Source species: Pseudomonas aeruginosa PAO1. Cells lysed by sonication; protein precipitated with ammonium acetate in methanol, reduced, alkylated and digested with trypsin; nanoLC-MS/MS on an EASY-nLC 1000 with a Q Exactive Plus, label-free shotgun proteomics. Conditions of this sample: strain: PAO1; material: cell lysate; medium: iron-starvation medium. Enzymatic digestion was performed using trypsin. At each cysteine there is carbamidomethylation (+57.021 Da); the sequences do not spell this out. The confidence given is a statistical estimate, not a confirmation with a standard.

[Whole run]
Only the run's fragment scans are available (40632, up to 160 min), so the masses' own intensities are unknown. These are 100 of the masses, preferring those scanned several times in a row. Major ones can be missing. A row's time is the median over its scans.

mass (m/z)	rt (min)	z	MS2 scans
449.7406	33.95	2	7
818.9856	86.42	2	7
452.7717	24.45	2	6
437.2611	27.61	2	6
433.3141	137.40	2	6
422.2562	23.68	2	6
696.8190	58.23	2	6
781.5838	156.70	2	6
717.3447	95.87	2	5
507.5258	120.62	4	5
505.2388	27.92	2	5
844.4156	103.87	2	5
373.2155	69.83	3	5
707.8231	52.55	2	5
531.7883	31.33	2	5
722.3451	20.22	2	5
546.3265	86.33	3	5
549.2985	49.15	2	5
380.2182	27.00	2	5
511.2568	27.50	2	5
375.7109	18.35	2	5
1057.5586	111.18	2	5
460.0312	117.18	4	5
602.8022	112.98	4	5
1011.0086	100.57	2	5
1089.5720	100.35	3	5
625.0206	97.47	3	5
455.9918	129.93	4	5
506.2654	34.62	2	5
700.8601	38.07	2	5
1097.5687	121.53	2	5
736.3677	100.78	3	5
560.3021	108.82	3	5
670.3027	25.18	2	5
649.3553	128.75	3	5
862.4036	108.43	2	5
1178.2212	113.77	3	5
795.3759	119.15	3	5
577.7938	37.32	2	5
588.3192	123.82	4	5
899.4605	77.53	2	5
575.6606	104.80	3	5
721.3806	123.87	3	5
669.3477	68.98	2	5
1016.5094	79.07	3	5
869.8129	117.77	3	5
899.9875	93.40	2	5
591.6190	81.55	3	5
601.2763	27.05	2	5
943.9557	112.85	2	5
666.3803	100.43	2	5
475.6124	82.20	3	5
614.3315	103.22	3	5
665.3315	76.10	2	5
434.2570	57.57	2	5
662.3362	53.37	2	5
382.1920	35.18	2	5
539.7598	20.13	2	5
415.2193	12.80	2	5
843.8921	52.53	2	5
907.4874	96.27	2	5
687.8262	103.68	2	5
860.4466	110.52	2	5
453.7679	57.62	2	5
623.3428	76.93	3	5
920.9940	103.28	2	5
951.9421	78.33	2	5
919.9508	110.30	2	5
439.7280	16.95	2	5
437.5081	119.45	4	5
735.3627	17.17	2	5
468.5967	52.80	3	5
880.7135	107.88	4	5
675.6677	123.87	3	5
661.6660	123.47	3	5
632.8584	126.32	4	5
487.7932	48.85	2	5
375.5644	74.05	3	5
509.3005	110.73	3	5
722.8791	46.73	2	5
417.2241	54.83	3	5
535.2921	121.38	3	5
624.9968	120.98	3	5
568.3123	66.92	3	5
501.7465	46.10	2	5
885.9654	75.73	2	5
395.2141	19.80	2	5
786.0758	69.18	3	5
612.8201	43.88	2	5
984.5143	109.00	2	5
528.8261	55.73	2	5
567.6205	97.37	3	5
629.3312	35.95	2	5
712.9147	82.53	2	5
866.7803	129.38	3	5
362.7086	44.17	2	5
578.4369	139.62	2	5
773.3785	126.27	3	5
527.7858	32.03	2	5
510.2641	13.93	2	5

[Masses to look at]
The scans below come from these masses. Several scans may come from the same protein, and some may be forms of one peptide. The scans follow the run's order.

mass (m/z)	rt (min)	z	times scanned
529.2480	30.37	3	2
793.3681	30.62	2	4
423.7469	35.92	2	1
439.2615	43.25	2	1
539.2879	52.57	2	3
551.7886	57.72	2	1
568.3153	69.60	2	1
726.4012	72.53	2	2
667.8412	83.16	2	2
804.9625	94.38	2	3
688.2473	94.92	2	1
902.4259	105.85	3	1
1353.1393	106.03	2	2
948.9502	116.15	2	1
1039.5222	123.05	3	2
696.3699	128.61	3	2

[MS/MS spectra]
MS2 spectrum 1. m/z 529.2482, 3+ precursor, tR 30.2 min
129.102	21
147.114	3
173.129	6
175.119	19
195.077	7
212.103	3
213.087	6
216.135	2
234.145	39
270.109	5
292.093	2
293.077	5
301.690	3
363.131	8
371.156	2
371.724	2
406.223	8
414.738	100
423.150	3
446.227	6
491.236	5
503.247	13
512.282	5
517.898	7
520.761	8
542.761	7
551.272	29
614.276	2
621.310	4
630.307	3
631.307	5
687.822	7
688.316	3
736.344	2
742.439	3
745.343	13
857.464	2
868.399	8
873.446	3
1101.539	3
Peptide: NPDGTPMKNQGPDSK
Probability: 99%
From: Outer membrane protein assembly factor BamA (opr86, Q9HXY4)
Annotation: y1 +K = 147.114, y2 +S = 234.145, y4 +PD = 446.227, y5 +G = 503.247, y6 +Q = 631.307, y7 +N = 745.343, y8 +K = 873.446, y10 +PM = 1101.539, y10^2+ = 551.272, y12^2+ +GT = 630.307, y13^2+ +D = 687.822, y14^2+ +P = 736.344, y14^3+ = 491.236, b2 +NP = 212.103, y1-18 = 129.102, y2-18 = 216.135, y6-17 = 614.276, y10-17^2+ = 542.761, y12-18^2+ = 621.310, b2-17 = 195.077, PDG internal = 270.109, PDGT internal = 371.156

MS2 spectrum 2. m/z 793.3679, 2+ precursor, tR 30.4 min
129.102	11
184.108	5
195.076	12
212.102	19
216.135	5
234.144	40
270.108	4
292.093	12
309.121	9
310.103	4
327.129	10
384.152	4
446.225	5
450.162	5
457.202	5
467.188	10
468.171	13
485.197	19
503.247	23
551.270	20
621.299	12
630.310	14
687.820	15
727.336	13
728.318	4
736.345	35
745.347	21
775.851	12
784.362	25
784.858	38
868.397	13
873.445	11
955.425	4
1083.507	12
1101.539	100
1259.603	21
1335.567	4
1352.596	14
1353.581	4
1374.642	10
Same neutral mass as scan 1, at another charge and at about the same time. The peaks in common include that scan's y5, y7, y8, y10, y10^2+, y12^2+, y13^2+ and y14^2+.
Peptide: NPDGTPMKNQGPDSK
Probability: 99%
From: Outer membrane protein assembly factor BamA (opr86, Q9HXY4)
Annotation: y2 +SK = 234.144, y4 +PD = 446.225, y5 +G = 503.247, y7 +NQ = 745.347, y8 +K = 873.445, y10 +PM = 1101.539, y10^2+ = 551.270, y12 +GT = 1259.603, y12^2+ = 630.310, y13 +D = 1374.642, y13^2+ = 687.820, y14^2+ +P = 736.345, b2 +NP = 212.102, b3 +D = 327.129, b4 +G = 384.152, b5 +T = 485.197, b9 = 955.425, b13 = 1352.596, y1-18 = 129.102, y2-18 = 216.135, y7-18 = 727.336, y7-17 = 728.318, y12-18^2+ = 621.299, b2-17 = 195.076, b3-18 = 309.121, b3-17 = 310.103, b5-18 = 467.188, b5-17 = 468.171, b13-17 = 1335.567, a2 = 184.108, a5 = 457.202, prec-18^2+ = 784.362, prec-17^2+ = 784.858, PDG internal = 270.108

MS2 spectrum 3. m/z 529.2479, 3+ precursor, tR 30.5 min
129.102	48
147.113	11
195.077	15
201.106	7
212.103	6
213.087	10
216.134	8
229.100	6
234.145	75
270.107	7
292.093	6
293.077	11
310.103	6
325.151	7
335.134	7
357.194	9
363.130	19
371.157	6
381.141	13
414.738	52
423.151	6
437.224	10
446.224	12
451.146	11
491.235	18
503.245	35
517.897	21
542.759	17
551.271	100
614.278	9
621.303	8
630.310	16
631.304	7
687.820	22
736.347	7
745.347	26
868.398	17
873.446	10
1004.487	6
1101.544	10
Same neutral mass as scan 2, at another charge and at about the same time. Shared peaks include scan 2's y5, y7, y8, y10, y10^2+, y12^2+, y13^2+ and y14^2+.
Peptide: NPDGTPMKNQGPDSK
Probability: 99%
From: Outer membrane protein assembly factor BamA (opr86, Q9HXY4)
Annotation: y1 +K = 147.113, y2 +S = 234.145, y4 +PD = 446.224, y5 +G = 503.245, y6 +Q = 631.304, y7 +N = 745.347, y8 +K = 873.446, y8^2+ = 437.224, y9 +M = 1004.487, y10 +P = 1101.544, y10^2+ = 551.271, y12^2+ +GT = 630.310, y13^2+ +D = 687.820, y14^2+ +P = 736.347, y14^3+ = 491.235, b2 +NP = 212.103, y1-18 = 129.102, y2-18 = 216.134, y6-17 = 614.278, y10-17^2+ = 542.759, y12-18^2+ = 621.303, b2-17 = 195.077, b3-17 = 310.103, PM-28 internal = 201.106, PD internal = 213.087, PM internal = 229.100, PDG internal = 270.107, PMK internal = 357.194, PDGT internal = 371.157

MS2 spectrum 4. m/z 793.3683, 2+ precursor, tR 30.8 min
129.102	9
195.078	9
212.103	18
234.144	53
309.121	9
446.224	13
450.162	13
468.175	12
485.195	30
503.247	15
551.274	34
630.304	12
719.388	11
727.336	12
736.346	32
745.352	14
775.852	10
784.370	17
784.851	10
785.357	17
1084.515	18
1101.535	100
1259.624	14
The same neutral mass as scan 3, at another charge and at about the same time. Shared peaks include scan 3's y2, y4, y5, y7, y10, y10^2+, y12^2+ and y14^2+.
Peptide: NPDGTPMKNQGPDSK
Probability: 99%
From: Outer membrane protein assembly factor BamA (opr86, Q9HXY4)
Annotation: y2 +SK = 234.144, y4 +PD = 446.224, y5 +G = 503.247, y7 +NQ = 745.352, y10 +PMK = 1101.535, y10^2+ = 551.274, y12 +GT = 1259.624, y12^2+ = 630.304, y14^2+ +PD = 736.346, b2 +NP = 212.103, b5 +DGT = 485.195, y1-18 = 129.102, y7-18 = 727.336, y10-17 = 1084.515, b2-17 = 195.078, b3-18 = 309.121, b5-17 = 468.175, prec-18^2+ = 784.370, prec-17^2+ = 784.851, prec-17^2+ M+1 = 785.357

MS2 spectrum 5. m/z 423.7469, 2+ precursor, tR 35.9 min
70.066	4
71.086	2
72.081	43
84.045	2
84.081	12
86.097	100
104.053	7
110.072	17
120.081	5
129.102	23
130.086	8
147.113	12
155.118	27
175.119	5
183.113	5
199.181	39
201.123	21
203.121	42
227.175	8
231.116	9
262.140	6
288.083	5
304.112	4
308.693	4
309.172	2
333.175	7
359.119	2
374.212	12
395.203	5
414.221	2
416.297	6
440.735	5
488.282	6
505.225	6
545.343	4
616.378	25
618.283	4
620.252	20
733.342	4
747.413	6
Peptide: VMAELRK
Probability: 99%
From: Septum site-determining protein MinD (minD, Q9HYZ6)
Annotation: y1 +K = 147.113, y3 +LR = 416.297, y4 +E = 545.343, y5 +A = 616.378, y5^2+ = 308.693, y6 +M = 747.413, y6^2+ = 374.212, b2 +VM = 231.116, y1-18 = 129.102, y1-17 = 130.086, a2 = 203.121, imm. V = 72.081, imm. E-18 = 84.045, imm. K-17 = 84.081, imm. L/I = 86.097, imm. M = 104.053

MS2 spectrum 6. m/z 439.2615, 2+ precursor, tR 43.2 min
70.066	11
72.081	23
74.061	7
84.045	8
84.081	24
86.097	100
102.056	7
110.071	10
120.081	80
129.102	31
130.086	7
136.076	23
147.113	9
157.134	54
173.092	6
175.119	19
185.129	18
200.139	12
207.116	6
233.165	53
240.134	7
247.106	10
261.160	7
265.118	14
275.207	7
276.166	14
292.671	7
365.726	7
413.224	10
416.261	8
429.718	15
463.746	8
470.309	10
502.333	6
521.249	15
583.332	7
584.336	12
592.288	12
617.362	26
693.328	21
Peptide: FLDVQKK
Probability: 99%
From: Septum site-determining protein MinD (minD, Q9HYZ6)
Annotation: y1 +K = 147.113, y2 +K = 275.207, y4 +VQ = 502.333, y5 +D = 617.362, y6^2+ +L = 365.726, b2 +FL = 261.160, y1-18 = 129.102, y1-17 = 130.086, a2 = 233.165, imm. V = 72.081, imm. Q-17 = 84.045, imm. K-17 = 84.081, imm. L/I = 86.097, imm. F = 120.081

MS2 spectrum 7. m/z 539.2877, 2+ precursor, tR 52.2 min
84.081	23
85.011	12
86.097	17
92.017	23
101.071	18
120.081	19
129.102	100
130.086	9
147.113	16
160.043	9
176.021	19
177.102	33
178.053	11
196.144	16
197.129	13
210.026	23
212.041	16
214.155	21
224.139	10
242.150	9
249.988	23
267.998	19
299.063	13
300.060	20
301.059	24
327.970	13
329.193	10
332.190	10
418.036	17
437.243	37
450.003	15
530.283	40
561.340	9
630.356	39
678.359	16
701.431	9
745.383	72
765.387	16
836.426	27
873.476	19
Peptide: GFKDSTLGPR
Probability: 90%
From: Outer membrane protein assembly factor BamA (opr86, Q9HXY4)
Annotation: y3 +GPR = 329.193, y6 +STL = 630.356, y7 +D = 745.383, y8 +K = 873.476, y8^2+ = 437.243, a2 = 177.102, prec-18^2+ = 530.283, imm. K-17 = 84.081, imm. L/I = 86.097, imm. F = 120.081
Likely co-fragmented peptide: QLASFAQGQK (2+), giving y1 = 147.113, b2 = 242.150, y3 = 332.190, y6 = 678.359, y7 = 765.387, y8 = 836.426

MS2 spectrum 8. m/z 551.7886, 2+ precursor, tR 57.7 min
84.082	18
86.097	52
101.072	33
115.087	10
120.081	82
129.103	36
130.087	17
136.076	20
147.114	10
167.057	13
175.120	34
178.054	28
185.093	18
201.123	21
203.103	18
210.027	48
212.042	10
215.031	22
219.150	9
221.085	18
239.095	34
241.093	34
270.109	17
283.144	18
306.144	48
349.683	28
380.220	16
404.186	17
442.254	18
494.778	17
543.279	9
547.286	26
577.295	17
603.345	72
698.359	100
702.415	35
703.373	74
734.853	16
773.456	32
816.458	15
Peptide: unassigned

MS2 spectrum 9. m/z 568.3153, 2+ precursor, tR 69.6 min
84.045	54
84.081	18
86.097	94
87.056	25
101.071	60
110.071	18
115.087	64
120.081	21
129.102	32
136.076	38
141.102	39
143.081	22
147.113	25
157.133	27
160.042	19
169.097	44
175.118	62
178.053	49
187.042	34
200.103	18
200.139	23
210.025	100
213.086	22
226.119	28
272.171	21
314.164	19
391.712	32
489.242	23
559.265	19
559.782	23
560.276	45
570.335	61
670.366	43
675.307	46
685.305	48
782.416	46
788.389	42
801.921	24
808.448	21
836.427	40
Peptide: unassigned

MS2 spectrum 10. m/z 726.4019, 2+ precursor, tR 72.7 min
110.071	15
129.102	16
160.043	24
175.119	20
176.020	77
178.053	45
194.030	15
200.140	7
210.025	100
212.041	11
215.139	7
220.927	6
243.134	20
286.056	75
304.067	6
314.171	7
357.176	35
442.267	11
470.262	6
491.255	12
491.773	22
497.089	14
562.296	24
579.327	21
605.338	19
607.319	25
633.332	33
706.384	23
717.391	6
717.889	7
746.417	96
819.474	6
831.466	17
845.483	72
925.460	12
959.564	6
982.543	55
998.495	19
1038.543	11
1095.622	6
Peptide: LENLHVLAASQTR
Probability: 99%
From: Septum site-determining protein MinD (minD, Q9HYZ6)
Annotation: y1 +R = 175.119, y4 +SQT = 491.255, y5 +A = 562.296, y6 +A = 633.332, y7 +L = 746.417, y8 +V = 845.483, y9 +H = 982.543, y9^2+ = 491.773, y10 +L = 1095.622, y11^2+ +N = 605.338, b2 +LE = 243.134, b3 +N = 357.176, b4 +L = 470.262, b5 +H = 607.319, b6 +V = 706.384, b7 +L = 819.474, a2 = 215.139, a4 = 442.267, a5 = 579.327, prec-18^2+ = 717.391, prec-17^2+ = 717.889, imm. H = 110.071

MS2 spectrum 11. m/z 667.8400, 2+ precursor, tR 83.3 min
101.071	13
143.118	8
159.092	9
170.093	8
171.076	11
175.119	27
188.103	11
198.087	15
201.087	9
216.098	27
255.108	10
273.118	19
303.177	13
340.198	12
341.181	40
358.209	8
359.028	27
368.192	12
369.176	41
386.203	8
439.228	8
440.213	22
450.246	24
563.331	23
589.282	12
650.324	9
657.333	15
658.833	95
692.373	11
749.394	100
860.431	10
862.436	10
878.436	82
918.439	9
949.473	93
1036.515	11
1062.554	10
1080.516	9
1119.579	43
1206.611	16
Peptide: QSGLAEGEIFQR
Probability: 99%
From: Outer membrane protein assembly factor BamA (opr86, Q9HXY4)
Annotation: y1 +R = 175.119, y2 +Q = 303.177, y3 +F = 450.246, y4 +I = 563.331, y5 +E = 692.373, y6 +G = 749.394, y7 +E = 878.436, y8 +A = 949.473, y9 +L = 1062.554, y10 +G = 1119.579, y11 +S = 1206.611, b2 +QS = 216.098, b3 +G = 273.118, b4 +L = 386.203, y7-18 = 860.431, b2-18 = 198.087, b3-18 = 255.108, b4-18 = 368.192, b4-17 = 369.176, b5-18 = 439.228, b5-17 = 440.213, a1 = 101.071, a2 = 188.103, a4 = 358.209, prec-18^2+ = 658.833, AE internal = 201.087

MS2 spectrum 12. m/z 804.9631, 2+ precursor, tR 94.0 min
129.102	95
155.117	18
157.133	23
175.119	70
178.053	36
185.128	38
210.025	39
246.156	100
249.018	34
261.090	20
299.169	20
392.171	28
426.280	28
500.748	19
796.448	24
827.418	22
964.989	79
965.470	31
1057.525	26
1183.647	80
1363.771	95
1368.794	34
Peptide: unidentified

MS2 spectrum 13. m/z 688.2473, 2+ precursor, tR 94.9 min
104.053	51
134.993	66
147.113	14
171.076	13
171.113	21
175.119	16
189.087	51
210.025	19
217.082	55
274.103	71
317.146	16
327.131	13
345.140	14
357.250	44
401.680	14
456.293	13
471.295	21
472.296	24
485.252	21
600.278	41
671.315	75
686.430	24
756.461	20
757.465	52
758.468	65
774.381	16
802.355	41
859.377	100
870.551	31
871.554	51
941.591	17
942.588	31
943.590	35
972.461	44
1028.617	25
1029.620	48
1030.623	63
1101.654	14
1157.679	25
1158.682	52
Peptide: unidentified

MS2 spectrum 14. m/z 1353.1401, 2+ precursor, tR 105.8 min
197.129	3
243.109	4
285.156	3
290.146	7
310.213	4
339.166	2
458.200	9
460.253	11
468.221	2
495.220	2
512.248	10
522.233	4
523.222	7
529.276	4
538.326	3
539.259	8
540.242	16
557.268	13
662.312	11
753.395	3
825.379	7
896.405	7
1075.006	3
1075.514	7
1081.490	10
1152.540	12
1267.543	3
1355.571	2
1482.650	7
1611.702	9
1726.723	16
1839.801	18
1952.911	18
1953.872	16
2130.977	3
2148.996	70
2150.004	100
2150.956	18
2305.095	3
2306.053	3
Peptide: ASNQGVPVILDEQSDAGQAYSDAVDR
Probability: 99%
From: Septum site-determining protein MinD (minD, Q9HYZ6)
Annotation: y2 +DR = 290.146, y4 +AV = 460.253, y6 +SD = 662.312, y7 +Y = 825.379, y8 +A = 896.405, y10 +GQ = 1081.490, y11 +A = 1152.540, y12 +D = 1267.543, y14 +QS = 1482.650, y15 +E = 1611.702, y16 +D = 1726.723, y17 +L = 1839.801, y18 +I = 1952.911, y20 +PV = 2148.996, y20^2+ = 1075.006, y22 +GV = 2305.095, b5 = 458.200, b6 +V = 557.268, b8 +PV = 753.395, b21 = 2130.977, b6-18 = 539.259, b6-17 = 540.242, a6 = 529.276, VP internal = 197.129, NQ internal = 243.109, QGV internal = 285.156, PVI internal = 310.213, PVILD internal = 538.326, y20^2+ M+1 = 1075.514, y20 M+1 = 2150.004

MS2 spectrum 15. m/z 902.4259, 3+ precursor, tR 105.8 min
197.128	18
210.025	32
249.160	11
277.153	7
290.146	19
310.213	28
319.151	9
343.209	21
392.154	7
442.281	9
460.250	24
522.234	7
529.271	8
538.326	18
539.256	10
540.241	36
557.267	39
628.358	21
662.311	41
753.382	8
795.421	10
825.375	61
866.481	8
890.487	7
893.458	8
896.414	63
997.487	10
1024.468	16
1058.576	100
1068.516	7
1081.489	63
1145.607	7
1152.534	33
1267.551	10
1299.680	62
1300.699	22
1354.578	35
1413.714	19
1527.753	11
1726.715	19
The same neutral mass as scan 14, at another charge and at about the same time. Recurring here: scan 14's y4, y6, y7, y8, y10, y11, y12 and y16.
Peptide: ASNQGVPVILDEQSDAGQAYSDAVDR
Probability: 99%
From: Septum site-determining protein MinD (minD, Q9HYZ6)
Annotation: y2 +DR = 290.146, y4 +AV = 460.250, y6 +SD = 662.311, y7 +Y = 825.375, y8 +A = 896.414, y9 +Q = 1024.468, y10 +G = 1081.489, y11 +A = 1152.534, y12 +D = 1267.551, y13 +S = 1354.578, y16 +DEQ = 1726.715, b6 = 557.267, b8 +PV = 753.382, b9 +I = 866.481, b6-18 = 539.256, b6-17 = 540.241, a6 = 529.271, VP internal = 197.128, PVI internal = 310.213, PVILD internal = 538.326

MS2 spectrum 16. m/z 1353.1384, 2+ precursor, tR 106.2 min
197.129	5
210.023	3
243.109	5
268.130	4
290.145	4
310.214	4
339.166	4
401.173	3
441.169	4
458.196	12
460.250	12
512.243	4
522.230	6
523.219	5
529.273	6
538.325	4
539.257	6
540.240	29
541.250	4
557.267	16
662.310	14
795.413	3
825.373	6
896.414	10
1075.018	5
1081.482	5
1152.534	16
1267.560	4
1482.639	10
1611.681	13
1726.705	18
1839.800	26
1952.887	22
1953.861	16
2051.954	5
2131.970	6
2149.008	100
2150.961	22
The same precursor as scan 14 and at about the same time. Shared peaks include that scan's y12, y14, y15, y16, y17, y18, y20 and y20^2+.
Peptide: ASNQGVPVILDEQSDAGQAYSDAVDR
Probability: 99%
From: Septum site-determining protein MinD (minD, Q9HYZ6)
Annotation: y2 +DR = 290.145, y4 +AV = 460.250, y6 +SD = 662.310, y7 +Y = 825.373, y8 +A = 896.414, y10 +GQ = 1081.482, y11 +A = 1152.534, y12 +D = 1267.560, y14 +QS = 1482.639, y15 +E = 1611.681, y16 +D = 1726.705, y17 +L = 1839.800, y18 +I = 1952.887, y19 +V = 2051.954, y20 +P = 2149.008, y20^2+ = 1075.018, b4 = 401.173, b5 +G = 458.196, b6 +V = 557.267, y20-17 = 2131.970, b5-17 = 441.169, b6-18 = 539.257, b6-17 = 540.240, a6 = 529.273, VP internal = 197.129, NQ internal = 243.109, PVI internal = 310.214, PVILD internal = 538.325

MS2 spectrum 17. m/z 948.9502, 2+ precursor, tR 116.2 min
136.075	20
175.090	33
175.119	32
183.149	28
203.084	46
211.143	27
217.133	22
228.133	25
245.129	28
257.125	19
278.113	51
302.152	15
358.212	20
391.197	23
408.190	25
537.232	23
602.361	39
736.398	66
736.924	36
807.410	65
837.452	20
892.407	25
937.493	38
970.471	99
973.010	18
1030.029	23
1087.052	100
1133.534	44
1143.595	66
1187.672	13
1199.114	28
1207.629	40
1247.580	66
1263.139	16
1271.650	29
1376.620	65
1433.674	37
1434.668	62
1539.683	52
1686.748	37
Peptide: LPFYENYYAGGFNSVR
Probability: 99%
From: Outer membrane protein assembly factor BamA (opr86, Q9HXY4)
Annotation: y1 +R = 175.119, y8 = 807.410, y9 +Y = 970.471, y10 +Y = 1133.534, y11 +N = 1247.580, y12 +E = 1376.620, y13 +Y = 1539.683, y14 +F = 1686.748, y15^2+ +P = 892.407, b2 +LP = 211.143, b3 +F = 358.212, a2 = 183.149, PFY internal = 408.190, PFYE internal = 537.232, imm. Y = 136.075

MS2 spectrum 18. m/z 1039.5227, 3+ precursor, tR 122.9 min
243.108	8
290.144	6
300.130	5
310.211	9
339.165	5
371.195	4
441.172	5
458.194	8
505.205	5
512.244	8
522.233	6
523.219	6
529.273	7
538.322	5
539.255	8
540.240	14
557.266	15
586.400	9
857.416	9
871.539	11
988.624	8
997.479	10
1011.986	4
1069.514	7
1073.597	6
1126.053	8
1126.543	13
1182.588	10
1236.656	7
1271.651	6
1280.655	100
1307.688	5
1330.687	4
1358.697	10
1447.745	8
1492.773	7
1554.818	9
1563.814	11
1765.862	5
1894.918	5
Compared with scan 14, the neutral mass is about 411.28 Da heavier. The peaks in common include scan 14's b5 and b6. Shifted by that mass: scan 14's y4 to 871.539 (y8 here), y6 to 1073.597 (y10 here), y7 to 1236.656 (y11 here), y8 to 1307.688 (y12 here), y10 to 1492.773 (y14 here).
Peptide: ASNQGVPVILDEQSDAGQAYSDAVDRLLGK
Probability: 99%
From: Septum site-determining protein MinD (minD, Q9HYZ6)
Annotation: y5 = 586.400, y8 +AVD = 871.539, y10 +SD = 1073.597, y11 +Y = 1236.656, y12 +A = 1307.688, y14 +GQ = 1492.773, y15 +A = 1563.814, y17 +SD = 1765.862, y19^2+ +EQ = 1011.986, y20^2+ +D = 1069.514, y21^2+ +L = 1126.053, y22^2+ +I = 1182.588, y24^2+ +PV = 1280.655, y26^2+ +GV = 1358.697, b5 = 458.194, b6 +V = 557.266, y24-18^2+ = 1271.651, b5-17 = 441.172, b6-18 = 539.255, b6-17 = 540.240, a6 = 529.273, NQ internal = 243.108, NQG internal = 300.130, PVI internal = 310.211, PVILD internal = 538.322

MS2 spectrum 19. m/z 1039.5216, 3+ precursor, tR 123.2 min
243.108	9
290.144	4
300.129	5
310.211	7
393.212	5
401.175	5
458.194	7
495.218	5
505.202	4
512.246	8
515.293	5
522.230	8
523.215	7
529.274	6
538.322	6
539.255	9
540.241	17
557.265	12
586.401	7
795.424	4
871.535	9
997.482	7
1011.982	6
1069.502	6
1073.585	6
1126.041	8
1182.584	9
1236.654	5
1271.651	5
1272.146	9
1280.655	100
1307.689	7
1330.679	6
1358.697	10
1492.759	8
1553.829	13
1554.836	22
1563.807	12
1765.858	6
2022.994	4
Same precursor as scan 18 and at about the same time. Shared peaks include that scan's y15, y17, y19^2+, y20^2+, y21^2+, y22^2+, y24^2+ and y26^2+.
Peptide: ASNQGVPVILDEQSDAGQAYSDAVDRLLGK
Probability: 99%
From: Septum site-determining protein MinD (minD, Q9HYZ6)
Annotation: y5 = 586.401, y8 +AVD = 871.535, y10 +SD = 1073.585, y11 +Y = 1236.654, y12 +A = 1307.689, y14 +GQ = 1492.759, y15 +A = 1563.807, y17 +SD = 1765.858, y19 +EQ = 2022.994, y19^2+ = 1011.982, y20^2+ +D = 1069.502, y21^2+ +L = 1126.041, y22^2+ +I = 1182.584, y24^2+ +PV = 1280.655, y26^2+ +GV = 1358.697, b4 = 401.175, b5 +G = 458.194, b6 +V = 557.265, y24-18^2+ = 1271.651, y24-17^2+ = 1272.146, b6-18 = 539.255, b6-17 = 540.241, a6 = 529.274, NQ internal = 243.108, NQG internal = 300.129, PVI internal = 310.211, PVILD internal = 538.322

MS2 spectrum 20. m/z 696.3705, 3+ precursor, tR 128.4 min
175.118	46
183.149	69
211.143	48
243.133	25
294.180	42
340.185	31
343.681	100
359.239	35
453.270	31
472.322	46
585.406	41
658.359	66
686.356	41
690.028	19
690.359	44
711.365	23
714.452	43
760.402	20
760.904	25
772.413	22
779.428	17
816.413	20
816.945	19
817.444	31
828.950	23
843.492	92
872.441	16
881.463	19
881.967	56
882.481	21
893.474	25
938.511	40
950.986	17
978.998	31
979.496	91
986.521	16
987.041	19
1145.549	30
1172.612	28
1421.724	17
Peptide: VTKGEMLGVDDVEEILAIR
Probability: 99%
From: Septum site-determining protein MinD (minD, Q9HYZ6)
Annotation: y1 +R = 175.118, y3 +AI = 359.239, y4 +L = 472.322, y5 +I = 585.406, y6 +E = 714.452, y7 +E = 843.492, y10 +DDV = 1172.612, b11 = 1145.549

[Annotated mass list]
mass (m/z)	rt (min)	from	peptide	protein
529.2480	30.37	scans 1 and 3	NPDGTPMKNQGPDSK	opr86
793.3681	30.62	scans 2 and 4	NPDGTPMKNQGPDSK	opr86
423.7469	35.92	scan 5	VMAELRK	minD
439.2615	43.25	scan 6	FLDVQKK	minD
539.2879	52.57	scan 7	GFKDSTLGPR	opr86
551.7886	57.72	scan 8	unassigned	-
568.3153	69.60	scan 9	unassigned	-
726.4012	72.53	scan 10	LENLHVLAASQTR	minD
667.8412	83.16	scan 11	QSGLAEGEIFQR	opr86
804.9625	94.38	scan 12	unassigned	-
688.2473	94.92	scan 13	unassigned	-
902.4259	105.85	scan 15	ASNQGVPVILDEQSDAGQAYSDAVDR	minD
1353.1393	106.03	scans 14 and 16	ASNQGVPVILDEQSDAGQAYSDAVDR	minD
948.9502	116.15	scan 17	LPFYENYYAGGFNSVR	opr86
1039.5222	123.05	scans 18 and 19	ASNQGVPVILDEQSDAGQAYSDAVDRLLGK	minD
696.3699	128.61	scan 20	VTKGEMLGVDDVEEILAIR	minD

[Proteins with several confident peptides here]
- Scans 1, 2, 3, 4, 7, 11 and 17: 4 peptides of Outer membrane protein assembly factor BamA (opr86, Q9HXY4). These scans cover residues 115-126, 636-661 and 669-683 of its 797 residues.
- Scans 5, 6, 10, 14, 15, 16, 18, 19 and 20: 6 peptides of Septum site-determining protein MinD (minD, Q9HYZ6). These scans cover residues 80-92, 105-111, 187-205, 219-248 and 254-260 of its 271 residues.